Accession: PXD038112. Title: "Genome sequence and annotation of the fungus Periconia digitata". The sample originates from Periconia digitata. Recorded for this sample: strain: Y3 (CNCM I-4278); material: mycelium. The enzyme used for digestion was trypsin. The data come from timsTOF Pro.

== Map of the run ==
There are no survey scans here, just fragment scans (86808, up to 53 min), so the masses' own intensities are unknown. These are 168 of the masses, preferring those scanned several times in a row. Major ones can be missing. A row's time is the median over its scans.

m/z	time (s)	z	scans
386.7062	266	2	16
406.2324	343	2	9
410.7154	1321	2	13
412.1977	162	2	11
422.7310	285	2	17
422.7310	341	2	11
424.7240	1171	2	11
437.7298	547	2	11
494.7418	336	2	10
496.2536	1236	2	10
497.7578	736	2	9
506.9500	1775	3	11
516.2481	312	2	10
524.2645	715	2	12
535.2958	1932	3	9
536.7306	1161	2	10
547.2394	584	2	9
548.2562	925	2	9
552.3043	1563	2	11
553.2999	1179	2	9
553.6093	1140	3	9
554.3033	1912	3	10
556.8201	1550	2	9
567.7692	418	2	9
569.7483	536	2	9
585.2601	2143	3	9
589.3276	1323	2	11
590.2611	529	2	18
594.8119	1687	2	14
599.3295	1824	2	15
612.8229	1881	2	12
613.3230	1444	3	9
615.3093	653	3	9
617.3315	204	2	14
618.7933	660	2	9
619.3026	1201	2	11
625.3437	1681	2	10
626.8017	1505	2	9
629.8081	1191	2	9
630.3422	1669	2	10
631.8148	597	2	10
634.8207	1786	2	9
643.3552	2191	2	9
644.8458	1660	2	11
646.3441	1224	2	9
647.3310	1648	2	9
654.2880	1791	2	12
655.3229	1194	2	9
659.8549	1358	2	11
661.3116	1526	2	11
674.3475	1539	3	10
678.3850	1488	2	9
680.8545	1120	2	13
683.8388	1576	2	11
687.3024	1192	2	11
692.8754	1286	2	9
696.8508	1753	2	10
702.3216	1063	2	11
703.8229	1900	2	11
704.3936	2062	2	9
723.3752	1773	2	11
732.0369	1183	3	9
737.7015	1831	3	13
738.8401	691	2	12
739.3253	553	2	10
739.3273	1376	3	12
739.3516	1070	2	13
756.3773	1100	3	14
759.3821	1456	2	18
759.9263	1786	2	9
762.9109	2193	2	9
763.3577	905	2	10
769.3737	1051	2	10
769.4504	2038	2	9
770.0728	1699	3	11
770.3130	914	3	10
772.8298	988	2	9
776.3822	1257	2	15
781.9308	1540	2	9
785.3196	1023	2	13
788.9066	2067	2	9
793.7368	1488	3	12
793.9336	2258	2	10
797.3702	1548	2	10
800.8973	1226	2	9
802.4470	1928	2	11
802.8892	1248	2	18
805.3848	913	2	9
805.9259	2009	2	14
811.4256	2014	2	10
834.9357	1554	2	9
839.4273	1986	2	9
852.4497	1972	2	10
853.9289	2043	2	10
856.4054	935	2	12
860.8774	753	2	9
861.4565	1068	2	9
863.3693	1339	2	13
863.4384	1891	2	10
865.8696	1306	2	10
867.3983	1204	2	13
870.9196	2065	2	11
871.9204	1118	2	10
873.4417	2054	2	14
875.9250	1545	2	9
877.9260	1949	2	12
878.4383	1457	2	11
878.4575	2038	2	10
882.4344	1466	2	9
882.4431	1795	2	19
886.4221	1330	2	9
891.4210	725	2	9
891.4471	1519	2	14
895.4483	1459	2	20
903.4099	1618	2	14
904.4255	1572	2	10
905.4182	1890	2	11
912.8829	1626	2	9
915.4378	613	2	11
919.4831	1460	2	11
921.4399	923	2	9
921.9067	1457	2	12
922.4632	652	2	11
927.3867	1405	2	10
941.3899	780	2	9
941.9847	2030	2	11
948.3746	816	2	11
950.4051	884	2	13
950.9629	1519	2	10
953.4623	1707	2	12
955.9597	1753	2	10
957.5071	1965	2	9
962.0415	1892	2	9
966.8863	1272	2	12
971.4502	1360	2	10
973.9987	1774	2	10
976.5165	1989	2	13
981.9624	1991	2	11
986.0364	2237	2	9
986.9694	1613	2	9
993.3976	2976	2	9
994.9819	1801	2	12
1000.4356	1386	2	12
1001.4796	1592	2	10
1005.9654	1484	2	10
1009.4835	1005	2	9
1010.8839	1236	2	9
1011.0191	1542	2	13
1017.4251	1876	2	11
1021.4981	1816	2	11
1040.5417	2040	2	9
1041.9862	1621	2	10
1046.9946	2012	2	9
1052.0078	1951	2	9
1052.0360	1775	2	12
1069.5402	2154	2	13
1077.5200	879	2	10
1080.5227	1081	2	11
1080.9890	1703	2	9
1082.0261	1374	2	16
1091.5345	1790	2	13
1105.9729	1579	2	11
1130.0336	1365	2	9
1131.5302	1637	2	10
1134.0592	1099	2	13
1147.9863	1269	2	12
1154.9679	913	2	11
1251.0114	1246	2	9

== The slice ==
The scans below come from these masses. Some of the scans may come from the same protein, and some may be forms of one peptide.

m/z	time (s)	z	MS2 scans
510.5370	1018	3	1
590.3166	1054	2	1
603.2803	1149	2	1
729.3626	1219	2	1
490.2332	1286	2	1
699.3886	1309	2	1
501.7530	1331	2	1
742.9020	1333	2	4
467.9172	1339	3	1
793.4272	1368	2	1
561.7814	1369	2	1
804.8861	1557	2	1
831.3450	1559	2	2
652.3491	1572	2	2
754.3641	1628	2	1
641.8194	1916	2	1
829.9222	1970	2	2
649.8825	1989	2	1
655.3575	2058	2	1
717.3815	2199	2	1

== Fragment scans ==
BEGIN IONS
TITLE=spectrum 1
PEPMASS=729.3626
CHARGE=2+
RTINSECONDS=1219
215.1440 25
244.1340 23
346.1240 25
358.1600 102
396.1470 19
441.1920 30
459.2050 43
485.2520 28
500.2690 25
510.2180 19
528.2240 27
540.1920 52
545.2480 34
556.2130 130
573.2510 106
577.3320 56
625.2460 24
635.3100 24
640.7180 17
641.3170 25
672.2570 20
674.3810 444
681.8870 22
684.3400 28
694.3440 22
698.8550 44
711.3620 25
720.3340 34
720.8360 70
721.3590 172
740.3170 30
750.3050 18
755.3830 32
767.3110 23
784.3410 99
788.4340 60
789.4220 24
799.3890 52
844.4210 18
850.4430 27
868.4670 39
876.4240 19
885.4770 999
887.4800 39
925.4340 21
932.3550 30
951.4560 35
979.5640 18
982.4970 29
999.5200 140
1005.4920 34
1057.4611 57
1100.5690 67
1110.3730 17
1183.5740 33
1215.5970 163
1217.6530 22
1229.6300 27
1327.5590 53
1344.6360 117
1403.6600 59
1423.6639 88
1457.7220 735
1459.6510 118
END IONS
Rank 1: IEDTNPNPPYGLK
Conf.: 99%
From: acetylglutamate kinase (PDIGIT_LOCUS1406, A0A9W4U2T4)
Peak labels: 577.33 y5 | 674.38 y6 | 788.43 y7 | 885.48 y8 | 999.52 y9 | 500.27 y9++ | 1100.57 y10 | 1215.60 y11 | 1344.64 y12 | 358.16 b3 | 459.21 b4 | 573.25 b5 | 784.34 b7 | 982.50 y9-NH3 | 441.19 b4-H2O | 767.31 b7-NH3 | 1457.72 precursor | 346.12 EDT internal

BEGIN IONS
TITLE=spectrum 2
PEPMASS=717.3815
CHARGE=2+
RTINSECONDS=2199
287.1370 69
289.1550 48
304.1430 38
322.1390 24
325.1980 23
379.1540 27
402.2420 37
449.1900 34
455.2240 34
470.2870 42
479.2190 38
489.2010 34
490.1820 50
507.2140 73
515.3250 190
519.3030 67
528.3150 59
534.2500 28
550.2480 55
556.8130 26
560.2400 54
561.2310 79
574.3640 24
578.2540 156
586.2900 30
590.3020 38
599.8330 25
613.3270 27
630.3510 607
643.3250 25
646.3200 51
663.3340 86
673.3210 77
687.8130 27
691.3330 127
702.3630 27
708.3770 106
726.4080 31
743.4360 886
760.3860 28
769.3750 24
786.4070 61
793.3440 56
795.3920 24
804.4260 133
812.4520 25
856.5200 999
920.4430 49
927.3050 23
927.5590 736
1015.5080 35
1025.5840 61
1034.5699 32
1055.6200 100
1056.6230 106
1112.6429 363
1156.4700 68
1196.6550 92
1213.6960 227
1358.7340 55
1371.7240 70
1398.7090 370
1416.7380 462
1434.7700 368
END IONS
Rank 1: GYTGQALIDLLNR
Conf.: 99%
From: acetylglutamate kinase (PDIGIT_LOCUS1406, A0A9W4U2T4)
Peak labels: 289.16 y2 | 402.24 y3 | 515.33 y4 | 630.35 y5 | 743.44 y6 | 856.52 y7 | 927.56 y8 | 1055.62 y9 | 528.32 y9++ | 1112.64 y10 | 556.81 y10++ | 1213.70 y11 | 322.14 b3 | 379.15 b4 | 507.21 b5 | 578.25 b6 | 691.33 b7 | 804.43 b8 | 613.33 y5-NH3 | 726.41 y6-NH3 | 519.30 y9-H2O++ | 1196.66 y11-NH3 | 1358.73 y12-H2O | 489.20 b5-H2O | 490.18 b5-NH3 | 560.24 b6-H2O | 561.23 b6-NH3 | 673.32 b7-H2O | 786.41 b8-H2O | 1015.51 b10-NH3 | 479.22 a5 | 708.38 precursor-H2O++ | 1056.62 y9 iso1

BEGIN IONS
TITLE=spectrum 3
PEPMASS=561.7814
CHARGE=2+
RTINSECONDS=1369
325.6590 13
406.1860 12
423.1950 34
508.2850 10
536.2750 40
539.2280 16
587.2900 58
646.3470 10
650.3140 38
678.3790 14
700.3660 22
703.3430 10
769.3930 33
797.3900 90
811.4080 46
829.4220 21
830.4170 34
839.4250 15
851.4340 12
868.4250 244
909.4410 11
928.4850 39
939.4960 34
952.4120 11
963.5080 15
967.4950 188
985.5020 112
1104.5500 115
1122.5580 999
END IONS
Rank 1: HGVEIGGFAVH
Conf.: 99%
From: acetylglutamate kinase (PDIGIT_LOCUS1406, A0A9W4U2T4)
Peak labels: 587.29 y6 | 700.37 y7 | 829.42 y8 | 928.49 y9 | 985.50 y10 | 423.20 b4 | 536.28 b5 | 650.31 b7 | 325.66 b7++ | 797.39 b8 | 868.43 b9 | 967.50 b10 | 811.41 y8-H2O | 508.29 a5 | 769.39 a8 | 939.50 a10 | 1122.56 precursor

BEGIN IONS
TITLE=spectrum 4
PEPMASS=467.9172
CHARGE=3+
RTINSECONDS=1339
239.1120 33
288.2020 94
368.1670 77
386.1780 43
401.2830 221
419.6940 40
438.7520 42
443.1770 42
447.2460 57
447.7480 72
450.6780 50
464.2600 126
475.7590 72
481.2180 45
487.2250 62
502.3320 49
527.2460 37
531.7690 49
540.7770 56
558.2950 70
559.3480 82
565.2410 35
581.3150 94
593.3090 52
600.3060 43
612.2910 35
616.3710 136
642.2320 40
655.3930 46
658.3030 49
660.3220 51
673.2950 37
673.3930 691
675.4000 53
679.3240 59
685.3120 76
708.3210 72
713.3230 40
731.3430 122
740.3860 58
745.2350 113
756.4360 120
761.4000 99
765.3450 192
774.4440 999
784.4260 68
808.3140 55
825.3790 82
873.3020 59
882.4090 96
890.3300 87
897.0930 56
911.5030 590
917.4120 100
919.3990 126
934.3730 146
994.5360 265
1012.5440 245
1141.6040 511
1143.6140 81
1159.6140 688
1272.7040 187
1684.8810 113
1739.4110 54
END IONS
Rank 1: ELFTHTGGGTLIR
Conf.: 99%
From: acetylglutamate kinase (PDIGIT_LOCUS1406, A0A9W4U2T4)
Peak labels: 288.20 y2 | 401.28 y3 | 502.33 y4 | 559.35 y5 | 616.37 y6 | 673.39 y7 | 774.44 y8 | 911.50 y9 | 1012.54 y10 | 1159.61 y11 | 1272.70 y12 | 655.39 y7-H2O | 756.44 y8-H2O | 447.25 y9-H2O++ | 447.75 y9-NH3++ | 994.54 y10-H2O | 1141.60 y11-H2O | 825.38 b8-H2O | 882.41 b9-H2O | 239.11 TH internal | 368.17 FTH-H2O internal | 386.18 FTH internal | 487.23 FTHT internal

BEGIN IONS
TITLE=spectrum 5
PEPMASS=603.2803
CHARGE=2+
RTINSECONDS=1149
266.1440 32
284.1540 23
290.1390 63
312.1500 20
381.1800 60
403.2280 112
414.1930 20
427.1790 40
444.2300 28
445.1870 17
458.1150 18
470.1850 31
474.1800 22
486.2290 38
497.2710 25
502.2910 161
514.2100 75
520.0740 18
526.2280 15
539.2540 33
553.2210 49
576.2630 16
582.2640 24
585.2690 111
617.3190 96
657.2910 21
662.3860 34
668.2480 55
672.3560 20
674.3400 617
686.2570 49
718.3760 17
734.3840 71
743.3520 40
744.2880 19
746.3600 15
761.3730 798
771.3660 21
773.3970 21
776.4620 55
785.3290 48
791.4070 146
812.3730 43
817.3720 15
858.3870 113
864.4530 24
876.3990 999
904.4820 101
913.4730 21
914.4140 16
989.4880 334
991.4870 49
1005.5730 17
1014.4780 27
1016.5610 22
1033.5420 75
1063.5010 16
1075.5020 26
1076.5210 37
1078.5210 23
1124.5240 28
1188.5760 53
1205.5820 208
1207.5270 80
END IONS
Rank 1: ESLDSGDVIDR
Conf.: 99%
From: acetylglutamate kinase (PDIGIT_LOCUS1406, A0A9W4U2T4)
Peak labels: 290.14 y2 | 403.23 y3 | 502.29 y4 | 617.32 y5 | 674.34 y6 | 761.37 y7 | 876.40 y8 | 989.49 y9 | 1076.52 y10 | 445.19 b4 | 743.35 y7-H2O | 858.39 y8-H2O | 312.15 b3-H2O | 427.18 b4-H2O | 514.21 b5-H2O | 686.26 b7-H2O | 785.33 b8-H2O

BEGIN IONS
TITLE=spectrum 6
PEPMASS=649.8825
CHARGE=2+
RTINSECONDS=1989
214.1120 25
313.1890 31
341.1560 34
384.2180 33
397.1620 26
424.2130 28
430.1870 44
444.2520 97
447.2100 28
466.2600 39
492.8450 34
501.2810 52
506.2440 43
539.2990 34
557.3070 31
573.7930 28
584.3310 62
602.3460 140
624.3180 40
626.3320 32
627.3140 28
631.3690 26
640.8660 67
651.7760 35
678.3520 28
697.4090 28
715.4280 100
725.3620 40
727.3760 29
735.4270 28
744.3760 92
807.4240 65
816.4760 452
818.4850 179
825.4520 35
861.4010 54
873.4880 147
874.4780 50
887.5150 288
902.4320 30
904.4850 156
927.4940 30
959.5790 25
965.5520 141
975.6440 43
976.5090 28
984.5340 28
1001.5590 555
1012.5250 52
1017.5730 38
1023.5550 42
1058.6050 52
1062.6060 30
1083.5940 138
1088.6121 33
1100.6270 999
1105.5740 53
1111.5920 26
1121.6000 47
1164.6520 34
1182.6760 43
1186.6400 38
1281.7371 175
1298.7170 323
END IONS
Rank 1: VVVNATIDNLLK
Conf.: 99%
From: acetylglutamate kinase (PDIGIT_LOCUS1406, A0A9W4U2T4)
Peak labels: 602.35 y5 | 715.43 y6 | 816.48 y7 | 887.52 y8 | 1001.56 y9 | 501.28 y9++ | 1100.63 y10 | 584.33 b6 | 697.41 b7 | 984.53 y9-NH3 | 1083.59 y10-NH3 | 1182.68 y11-NH3 | 466.26 b5-NH3 | 384.22 VVNA internal

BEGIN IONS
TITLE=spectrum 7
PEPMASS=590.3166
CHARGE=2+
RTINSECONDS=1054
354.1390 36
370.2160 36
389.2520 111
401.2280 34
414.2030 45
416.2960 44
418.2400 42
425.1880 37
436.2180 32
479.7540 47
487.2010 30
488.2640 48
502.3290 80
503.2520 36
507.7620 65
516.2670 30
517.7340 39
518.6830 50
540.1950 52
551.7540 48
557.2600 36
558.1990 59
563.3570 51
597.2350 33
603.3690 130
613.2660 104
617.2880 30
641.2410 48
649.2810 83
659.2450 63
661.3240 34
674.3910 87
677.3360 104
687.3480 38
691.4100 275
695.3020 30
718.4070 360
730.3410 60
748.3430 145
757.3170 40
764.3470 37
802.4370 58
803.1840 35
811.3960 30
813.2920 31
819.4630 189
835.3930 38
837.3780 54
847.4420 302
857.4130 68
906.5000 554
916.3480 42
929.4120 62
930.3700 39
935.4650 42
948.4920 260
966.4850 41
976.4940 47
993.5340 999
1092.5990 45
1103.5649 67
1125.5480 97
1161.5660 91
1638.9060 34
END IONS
Rank 1: SVSSQQFAVVK
Conf.: 99%
From: acetylglutamate kinase (PDIGIT_LOCUS1406, A0A9W4U2T4)
Peak labels: 563.36 y5 | 691.41 y6 | 819.46 y7 | 906.50 y8 | 993.53 y9 | 1092.60 y10 | 617.29 b6 | 764.35 b7 | 835.39 b8 | 674.39 y6-NH3 | 802.44 y7-NH3 | 976.49 y9-NH3 | 488.26 y9-H2O++
Likely co-fragmented peptide: ETTEDTITIR, charge 2, m/z 589.79; its peaks: 389.25 y3 | 502.33 y4 | 718.41 y6 | 847.44 y7 | 948.49 y8

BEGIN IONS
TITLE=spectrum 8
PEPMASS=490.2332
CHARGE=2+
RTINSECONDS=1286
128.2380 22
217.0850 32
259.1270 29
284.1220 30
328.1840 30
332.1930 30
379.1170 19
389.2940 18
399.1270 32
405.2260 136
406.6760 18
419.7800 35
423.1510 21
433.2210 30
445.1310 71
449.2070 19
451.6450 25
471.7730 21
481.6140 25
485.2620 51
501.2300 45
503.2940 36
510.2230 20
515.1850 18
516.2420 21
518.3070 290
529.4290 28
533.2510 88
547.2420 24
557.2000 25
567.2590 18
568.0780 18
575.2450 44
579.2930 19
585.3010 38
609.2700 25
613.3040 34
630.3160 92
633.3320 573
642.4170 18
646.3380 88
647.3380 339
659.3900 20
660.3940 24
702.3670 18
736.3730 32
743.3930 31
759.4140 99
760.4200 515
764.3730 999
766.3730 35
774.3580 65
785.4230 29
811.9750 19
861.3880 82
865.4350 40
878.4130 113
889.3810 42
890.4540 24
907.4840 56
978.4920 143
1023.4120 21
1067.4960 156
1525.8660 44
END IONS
Rank 1: TNMDLVMR
Conf.: 99%
From: acetylglutamate kinase (PDIGIT_LOCUS1406, A0A9W4U2T4)
Peak labels: 405.23 y3 | 518.31 y4 | 633.33 y5 | 764.37 y6 | 878.41 y7 | 575.25 b5 | 861.39 y7-NH3 | 445.13 b4-NH3 | 328.18 DLV internal

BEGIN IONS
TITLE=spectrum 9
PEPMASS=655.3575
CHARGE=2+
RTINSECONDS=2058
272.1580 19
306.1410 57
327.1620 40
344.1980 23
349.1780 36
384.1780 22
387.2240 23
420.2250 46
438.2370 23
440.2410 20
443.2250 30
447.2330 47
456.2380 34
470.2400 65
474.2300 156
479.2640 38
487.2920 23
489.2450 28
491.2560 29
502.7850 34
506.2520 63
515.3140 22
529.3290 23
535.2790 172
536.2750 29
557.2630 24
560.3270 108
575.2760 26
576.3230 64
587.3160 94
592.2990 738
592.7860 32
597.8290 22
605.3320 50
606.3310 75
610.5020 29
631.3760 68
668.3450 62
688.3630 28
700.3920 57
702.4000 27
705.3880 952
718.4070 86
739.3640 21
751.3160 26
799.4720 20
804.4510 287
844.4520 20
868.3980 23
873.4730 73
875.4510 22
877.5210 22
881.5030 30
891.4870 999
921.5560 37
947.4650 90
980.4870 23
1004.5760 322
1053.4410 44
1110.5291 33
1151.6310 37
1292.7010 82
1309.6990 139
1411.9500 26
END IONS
Rank 1: SAFLSVLGSVSSR
Conf.: 99%
From: acetylglutamate kinase (PDIGIT_LOCUS1406, A0A9W4U2T4)
Peak labels: 349.18 y3 | 535.28 y5 | 592.30 y6 | 705.39 y7 | 804.45 y8 | 891.49 y9 | 1004.58 y10 | 502.79 y10++ | 1151.63 y11 | 576.32 y11++ | 306.14 b3 | 506.25 b5 | 605.33 b6 | 718.41 b7 | 575.28 y6-NH3 | 688.36 y7-NH3 | 344.20 y7-H2O++ | 873.47 y9-H2O | 587.32 b6-H2O | 700.39 b7-H2O | 844.45 b9-H2O | 1309.70 precursor

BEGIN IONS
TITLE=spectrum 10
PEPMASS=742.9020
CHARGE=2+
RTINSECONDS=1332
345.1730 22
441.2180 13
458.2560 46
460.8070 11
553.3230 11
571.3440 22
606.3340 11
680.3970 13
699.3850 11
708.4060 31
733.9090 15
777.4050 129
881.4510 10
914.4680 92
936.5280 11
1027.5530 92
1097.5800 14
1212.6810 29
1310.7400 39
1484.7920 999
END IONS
Rank 1: SSVAIIHPQYLEK
Conf.: 99%
From: acetylglutamate kinase (PDIGIT_LOCUS1406, A0A9W4U2T4)
Peak labels: 777.41 y6 | 914.47 y7 | 1027.55 y8 | 606.33 y10++ | 1310.74 y11 | 699.39 y12++ | 345.17 b4 | 458.26 b5 | 571.34 b6 | 708.41 b7 | 553.32 b6-H2O | 733.91 precursor-H2O++ | 1484.79 precursor

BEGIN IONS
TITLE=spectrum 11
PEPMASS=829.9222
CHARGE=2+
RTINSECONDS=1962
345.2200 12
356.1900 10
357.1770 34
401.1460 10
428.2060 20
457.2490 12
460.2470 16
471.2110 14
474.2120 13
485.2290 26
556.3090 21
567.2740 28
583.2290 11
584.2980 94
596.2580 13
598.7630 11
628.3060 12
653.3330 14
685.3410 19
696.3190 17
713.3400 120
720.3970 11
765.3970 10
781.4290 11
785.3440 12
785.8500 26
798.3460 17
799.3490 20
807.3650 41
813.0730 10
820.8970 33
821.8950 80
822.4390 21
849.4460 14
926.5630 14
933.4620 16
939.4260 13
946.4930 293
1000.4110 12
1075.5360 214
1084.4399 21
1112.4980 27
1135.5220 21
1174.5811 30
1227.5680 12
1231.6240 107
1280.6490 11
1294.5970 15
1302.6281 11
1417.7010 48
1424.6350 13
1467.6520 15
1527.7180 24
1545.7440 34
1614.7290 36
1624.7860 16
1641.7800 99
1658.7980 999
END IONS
Rank 1: LQDAGVEPEFIDGIR
Conf.: 99%
From: acetylglutamate kinase (PDIGIT_LOCUS1406, A0A9W4U2T4)
Peak labels: 345.22 y3 | 460.25 y4 | 720.40 y6 | 849.45 y7 | 946.49 y8 | 1075.54 y9 | 1174.58 y10 | 1231.62 y11 | 1417.70 y13 | 1545.74 y14 | 357.18 b3 | 428.21 b4 | 485.23 b5 | 584.30 b6 | 713.34 b7 | 939.43 b9 | 556.31 y5-NH3 | 1527.72 y14-H2O | 567.27 b6-NH3 | 696.32 b7-NH3 | 685.34 a7 | 820.90 precursor-H2O++

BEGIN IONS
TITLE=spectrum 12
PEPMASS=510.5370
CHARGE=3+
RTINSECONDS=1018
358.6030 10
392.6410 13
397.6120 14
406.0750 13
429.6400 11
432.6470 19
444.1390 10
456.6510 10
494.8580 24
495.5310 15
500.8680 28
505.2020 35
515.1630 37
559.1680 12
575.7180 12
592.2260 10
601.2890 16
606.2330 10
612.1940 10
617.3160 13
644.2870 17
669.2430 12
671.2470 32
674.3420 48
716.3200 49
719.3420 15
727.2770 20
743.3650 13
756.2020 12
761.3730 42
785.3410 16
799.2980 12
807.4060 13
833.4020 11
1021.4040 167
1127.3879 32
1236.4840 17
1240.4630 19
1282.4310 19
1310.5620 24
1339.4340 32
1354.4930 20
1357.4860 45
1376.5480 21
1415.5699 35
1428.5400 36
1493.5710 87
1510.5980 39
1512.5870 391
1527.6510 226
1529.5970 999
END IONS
Rank 1: unidentified

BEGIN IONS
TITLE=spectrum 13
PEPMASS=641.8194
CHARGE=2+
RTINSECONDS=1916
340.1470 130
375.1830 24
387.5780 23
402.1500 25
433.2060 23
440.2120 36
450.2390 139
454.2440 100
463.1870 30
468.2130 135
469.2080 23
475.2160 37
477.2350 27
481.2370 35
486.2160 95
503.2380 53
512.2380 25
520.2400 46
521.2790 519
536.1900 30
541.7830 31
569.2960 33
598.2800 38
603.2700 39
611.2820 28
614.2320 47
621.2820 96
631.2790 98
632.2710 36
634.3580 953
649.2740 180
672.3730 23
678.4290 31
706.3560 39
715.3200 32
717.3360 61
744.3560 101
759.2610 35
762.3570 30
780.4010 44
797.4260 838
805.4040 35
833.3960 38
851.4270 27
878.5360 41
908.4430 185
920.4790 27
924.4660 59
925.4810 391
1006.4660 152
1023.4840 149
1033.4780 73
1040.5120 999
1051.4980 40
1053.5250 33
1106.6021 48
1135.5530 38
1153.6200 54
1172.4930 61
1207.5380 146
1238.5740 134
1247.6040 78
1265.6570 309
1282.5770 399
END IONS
Rank 1: EIDQYLAQFR
Conf.: 99%
From: acetylglutamate kinase (PDIGIT_LOCUS1406, A0A9W4U2T4)
Peak labels: 450.24 y3 | 521.28 y4 | 634.36 y5 | 797.43 y6 | 925.48 y7 | 1040.51 y8 | 1153.62 y9 | 486.22 b4 | 649.27 b5 | 762.36 b6 | 833.40 b7 | 780.40 y6-NH3 | 908.44 y7-NH3 | 1023.48 y8-NH3 | 512.24 y8-NH3++ | 340.15 b3-H2O | 468.21 b4-H2O | 631.28 b5-H2O | 744.36 b6-H2O | 621.28 a5 | 805.40 a7

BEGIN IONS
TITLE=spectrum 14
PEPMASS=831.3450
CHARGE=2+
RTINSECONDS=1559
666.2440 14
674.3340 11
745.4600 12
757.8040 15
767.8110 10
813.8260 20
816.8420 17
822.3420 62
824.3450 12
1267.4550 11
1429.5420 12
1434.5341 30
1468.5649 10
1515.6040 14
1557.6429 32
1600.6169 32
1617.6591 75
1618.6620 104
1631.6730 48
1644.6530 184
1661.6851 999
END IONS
Rank 1: NITYENLSPEDVSK + an iron(III) ion in place of three protons (+52.911 Da) (site open)
Conf.: 40%
From: acetylglutamate kinase (PDIGIT_LOCUS1406, A0A9W4U2T4), if the peptide is right
Peak labels: 674.33 y6 | 1434.53 y12 | 1515.60 b13 | 822.34 precursor-H2O++ | 1661.69 precursor

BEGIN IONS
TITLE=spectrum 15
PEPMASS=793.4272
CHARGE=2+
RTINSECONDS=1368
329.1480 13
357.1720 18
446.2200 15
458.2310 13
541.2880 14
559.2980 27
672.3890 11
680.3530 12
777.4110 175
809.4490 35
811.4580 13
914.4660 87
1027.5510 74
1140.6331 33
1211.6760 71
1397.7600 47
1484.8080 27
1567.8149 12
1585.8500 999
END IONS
Relative to scan 10, the neutral mass is about 101.05 Da heavier. Shared peaks include scan 10's y6, y7 and y8. Moved by the same mass: that scan's b4 to 446.22 (b5 here), b5 to 559.30 (b6 here), b6 to 672.39 (b7 here), b7 to 809.45 (b8 here).
Rank 1: TSSVAIIHPQYLEK
Conf.: 99%
From: acetylglutamate kinase (PDIGIT_LOCUS1406, A0A9W4U2T4)
Peak labels: 680.35 y5 | 777.41 y6 | 914.47 y7 | 1027.55 y8 | 1140.63 y9 | 1211.68 y10 | 1397.76 y12 | 1484.81 y13 | 446.22 b5 | 559.30 b6 | 672.39 b7 | 809.45 b8 | 357.17 b4-H2O | 541.29 b6-H2O | 1585.85 precursor

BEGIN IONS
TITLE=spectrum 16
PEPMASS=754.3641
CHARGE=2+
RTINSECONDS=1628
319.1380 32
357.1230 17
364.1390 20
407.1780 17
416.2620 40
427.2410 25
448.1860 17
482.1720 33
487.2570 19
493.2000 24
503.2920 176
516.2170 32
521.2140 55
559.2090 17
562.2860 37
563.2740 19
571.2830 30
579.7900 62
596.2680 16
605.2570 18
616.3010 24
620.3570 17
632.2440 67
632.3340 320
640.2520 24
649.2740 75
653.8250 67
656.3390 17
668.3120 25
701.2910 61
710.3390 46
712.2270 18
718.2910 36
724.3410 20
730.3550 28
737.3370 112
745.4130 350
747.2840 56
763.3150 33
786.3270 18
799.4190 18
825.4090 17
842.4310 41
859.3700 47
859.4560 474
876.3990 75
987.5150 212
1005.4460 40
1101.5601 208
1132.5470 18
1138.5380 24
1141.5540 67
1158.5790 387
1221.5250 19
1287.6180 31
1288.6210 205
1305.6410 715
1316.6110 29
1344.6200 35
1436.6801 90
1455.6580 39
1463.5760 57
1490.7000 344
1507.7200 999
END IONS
Rank 1: AMFGNQNLESQLR
Conf.: 99%
From: acetylglutamate kinase (PDIGIT_LOCUS1406, A0A9W4U2T4)
Peak labels: 416.26 y3 | 503.29 y4 | 632.33 y5 | 745.41 y6 | 859.46 y7 | 987.52 y8 | 1101.56 y9 | 1158.58 y10 | 579.79 y10++ | 1305.64 y11 | 1436.68 y12 | 407.18 b4 | 521.21 b5 | 649.27 b6 | 763.32 b7 | 876.40 b8 | 1005.45 b9 | 842.43 y7-NH3 | 1141.55 y10-NH3 | 571.28 y10-NH3++ | 1288.62 y11-NH3 | 710.34 y12-NH3++ | 632.24 b6-NH3 | 859.37 b8-NH3 | 1507.72 precursor | 319.14 FGN internal

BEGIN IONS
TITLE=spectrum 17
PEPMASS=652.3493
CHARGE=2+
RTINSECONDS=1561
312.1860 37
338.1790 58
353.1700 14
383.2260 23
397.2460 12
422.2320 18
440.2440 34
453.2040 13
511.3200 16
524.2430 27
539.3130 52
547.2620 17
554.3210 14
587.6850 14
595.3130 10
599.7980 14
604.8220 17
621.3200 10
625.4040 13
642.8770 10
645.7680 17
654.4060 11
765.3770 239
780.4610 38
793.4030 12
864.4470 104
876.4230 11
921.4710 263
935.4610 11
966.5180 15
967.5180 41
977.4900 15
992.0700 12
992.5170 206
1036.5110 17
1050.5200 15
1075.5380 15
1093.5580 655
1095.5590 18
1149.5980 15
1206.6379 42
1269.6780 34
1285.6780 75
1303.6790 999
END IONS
Rank 1: PITAGVLQADYR
Conf.: 99%
From: acetylglutamate kinase (PDIGIT_LOCUS1406, A0A9W4U2T4)
Peak labels: 338.18 y2 | 453.20 y3 | 524.24 y4 | 765.38 y6 | 864.45 y7 | 921.47 y8 | 992.52 y9 | 1093.56 y10 | 1206.64 y11 | 312.19 b3 | 383.23 b4 | 440.24 b5 | 539.31 b6 | 780.46 b8 | 966.52 b10 | 1075.54 y10-H2O | 595.31 y11-NH3++ | 422.23 b5-H2O | 511.32 a6

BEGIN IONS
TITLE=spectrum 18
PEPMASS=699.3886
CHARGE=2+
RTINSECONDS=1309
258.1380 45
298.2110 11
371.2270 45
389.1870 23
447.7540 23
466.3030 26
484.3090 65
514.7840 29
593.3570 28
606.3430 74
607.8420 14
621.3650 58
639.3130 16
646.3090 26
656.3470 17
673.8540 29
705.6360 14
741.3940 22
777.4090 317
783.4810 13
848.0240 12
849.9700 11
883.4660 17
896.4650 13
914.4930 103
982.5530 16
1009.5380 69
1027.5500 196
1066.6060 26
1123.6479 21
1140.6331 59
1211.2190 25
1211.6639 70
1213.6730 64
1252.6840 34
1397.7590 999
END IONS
Compared with scan 10, the neutral mass is about 87.03 Da lighter. Recurring here: that scan's y6, y8 and y10++. Moved by the same mass: scan 10's b5 to 371.23 (b4 here), b6 to 484.31 (b5 here), b7 to 621.37 (b6 here).
Rank 1: SVAIIHPQYLEK
Conf.: 99%
From: acetylglutamate kinase (PDIGIT_LOCUS1406, A0A9W4U2T4)
Peak labels: 777.41 y6 | 1027.55 y8 | 1140.63 y9 | 1211.66 y10 | 606.34 y10++ | 371.23 b4 | 484.31 b5 | 621.37 b6 | 1009.54 b9 | 466.30 b5-H2O | 298.21 AII internal

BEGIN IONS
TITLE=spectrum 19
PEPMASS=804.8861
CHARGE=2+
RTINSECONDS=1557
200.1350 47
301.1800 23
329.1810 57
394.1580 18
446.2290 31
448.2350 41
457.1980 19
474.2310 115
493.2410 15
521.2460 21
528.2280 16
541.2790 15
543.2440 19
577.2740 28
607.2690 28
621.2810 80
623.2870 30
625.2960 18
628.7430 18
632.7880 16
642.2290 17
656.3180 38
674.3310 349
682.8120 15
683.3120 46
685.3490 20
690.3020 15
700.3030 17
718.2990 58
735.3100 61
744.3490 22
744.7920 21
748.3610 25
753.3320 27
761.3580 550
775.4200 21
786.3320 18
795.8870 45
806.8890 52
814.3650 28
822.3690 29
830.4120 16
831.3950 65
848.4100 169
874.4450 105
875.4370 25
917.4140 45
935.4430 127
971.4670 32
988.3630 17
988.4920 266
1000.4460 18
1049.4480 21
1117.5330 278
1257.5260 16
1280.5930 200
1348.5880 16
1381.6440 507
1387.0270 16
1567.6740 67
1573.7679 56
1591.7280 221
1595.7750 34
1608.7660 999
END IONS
Rank 1: NITYENLSPEDVSK
Conf.: 99%
From: acetylglutamate kinase (PDIGIT_LOCUS1406, A0A9W4U2T4)
Peak labels: 448.24 y4 | 577.27 y5 | 674.33 y6 | 761.36 y7 | 874.45 y8 | 988.49 y9 | 1117.53 y10 | 1280.59 y11 | 1381.64 y12 | 329.18 b3 | 621.28 b5 | 848.41 b7 | 935.44 b8 | 656.32 y6-H2O | 744.35 y7-NH3 | 971.47 y9-NH3 | 682.81 y12-NH3++ | 474.23 b4-H2O | 718.30 b6-NH3 | 830.41 b7-H2O | 831.40 b7-NH3 | 917.41 b8-H2O | 200.14 a2 | 301.18 a3 | 795.89 precursor-H2O++ | 1608.77 precursor | 394.16 TYE internal | 528.23 PEDVS internal

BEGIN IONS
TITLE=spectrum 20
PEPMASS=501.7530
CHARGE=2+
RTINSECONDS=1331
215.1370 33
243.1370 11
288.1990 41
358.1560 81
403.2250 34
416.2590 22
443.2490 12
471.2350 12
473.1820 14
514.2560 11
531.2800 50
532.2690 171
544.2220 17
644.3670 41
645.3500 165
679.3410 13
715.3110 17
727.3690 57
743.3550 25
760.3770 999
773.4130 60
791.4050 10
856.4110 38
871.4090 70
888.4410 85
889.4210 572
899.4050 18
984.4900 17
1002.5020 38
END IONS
Rank 1: LEDIEDIR
Conf.: 99%
From: acetylglutamate kinase (PDIGIT_LOCUS1406, A0A9W4U2T4)
Peak labels: 288.20 y2 | 403.23 y3 | 532.27 y4 | 645.35 y5 | 760.38 y6 | 889.42 y7 | 243.14 b2 | 358.16 b3 | 471.24 b4 | 715.31 b6 | 514.26 y4-H2O | 743.36 y6-NH3 | 871.41 y7-H2O | 215.14 a2 | 443.25 a4 | 1002.50 precursor | 473.18 DIED internal

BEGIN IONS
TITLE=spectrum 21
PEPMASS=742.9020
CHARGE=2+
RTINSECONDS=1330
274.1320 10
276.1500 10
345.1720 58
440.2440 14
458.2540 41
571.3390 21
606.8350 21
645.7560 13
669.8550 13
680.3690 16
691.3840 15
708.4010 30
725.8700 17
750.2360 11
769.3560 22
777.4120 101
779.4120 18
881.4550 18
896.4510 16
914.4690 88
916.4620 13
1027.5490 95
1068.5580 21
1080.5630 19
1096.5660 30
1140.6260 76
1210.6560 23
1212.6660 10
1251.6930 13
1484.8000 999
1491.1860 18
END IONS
The same precursor as scan 10 and at about the same time. Recurring here: scan 10's b4, b5, b6, b7, y6, y7 and y8.
Rank 1: SSVAIIHPQYLEK
Conf.: 99%
From: acetylglutamate kinase (PDIGIT_LOCUS1406, A0A9W4U2T4)
Peak labels: 276.15 y2 | 680.37 y5 | 777.41 y6 | 914.47 y7 | 1027.55 y8 | 1140.63 y9 | 274.13 b3 | 345.17 b4 | 458.25 b5 | 571.34 b6 | 708.40 b7 | 1096.57 b10 | 669.86 b12++ | 896.45 y7-H2O | 440.24 b5-H2O | 916.46 b9-NH3 | 1484.80 precursor

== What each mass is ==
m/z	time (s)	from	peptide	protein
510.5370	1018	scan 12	no label	-
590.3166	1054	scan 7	SVSSQQFAVVK	acetylglutamate kinase (A0A9W4U2T4)
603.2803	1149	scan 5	ESLDSGDVIDR	acetylglutamate kinase (A0A9W4U2T4)
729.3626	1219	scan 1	IEDTNPNPPYGLK	acetylglutamate kinase (A0A9W4U2T4)
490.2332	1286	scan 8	TNMDLVMR	acetylglutamate kinase (A0A9W4U2T4)
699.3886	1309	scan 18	SVAIIHPQYLEK	acetylglutamate kinase (A0A9W4U2T4)
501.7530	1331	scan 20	LEDIEDIR	acetylglutamate kinase (A0A9W4U2T4)
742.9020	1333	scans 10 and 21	SSVAIIHPQYLEK	acetylglutamate kinase (A0A9W4U2T4)
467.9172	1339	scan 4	ELFTHTGGGTLIR	acetylglutamate kinase (A0A9W4U2T4)
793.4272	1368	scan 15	TSSVAIIHPQYLEK	acetylglutamate kinase (A0A9W4U2T4)
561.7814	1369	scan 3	HGVEIGGFAVH	acetylglutamate kinase (A0A9W4U2T4)
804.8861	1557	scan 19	NITYENLSPEDVSK	acetylglutamate kinase (A0A9W4U2T4)
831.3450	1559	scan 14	NITYENLSPEDVSK + an iron(III) ion in place of three protons (+52.911 Da) (site open) (only a guess)	acetylglutamate kinase (A0A9W4U2T4), if the peptide is right
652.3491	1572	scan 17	PITAGVLQADYR	acetylglutamate kinase (A0A9W4U2T4)
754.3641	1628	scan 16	AMFGNQNLESQLR	acetylglutamate kinase (A0A9W4U2T4)
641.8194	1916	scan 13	EIDQYLAQFR	acetylglutamate kinase (A0A9W4U2T4)
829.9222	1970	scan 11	LQDAGVEPEFIDGIR	acetylglutamate kinase (A0A9W4U2T4)
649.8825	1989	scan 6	VVVNATIDNLLK	acetylglutamate kinase (A0A9W4U2T4)
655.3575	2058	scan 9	SAFLSVLGSVSSR	acetylglutamate kinase (A0A9W4U2T4)
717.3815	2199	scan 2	GYTGQALIDLLNR	acetylglutamate kinase (A0A9W4U2T4)

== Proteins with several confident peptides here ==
- Scans 1, 2, 3, 4, 5, 6, 7, 8, 9, 10, 11, 13, 15, 16, 17, 18, 19, 20 and 21: 18 peptides of acetylglutamate kinase (PDIGIT_LOCUS1406, A0A9W4U2T4). These scans cover residues 55-67, 69-89, 130-144, 161-168, 179-190, 310-336, 347-354, 365-375, 493-505, 561-573, 590-602, 628-641, 844-854 and 860-871 of its 895 residues. Scan 14 may belong here too.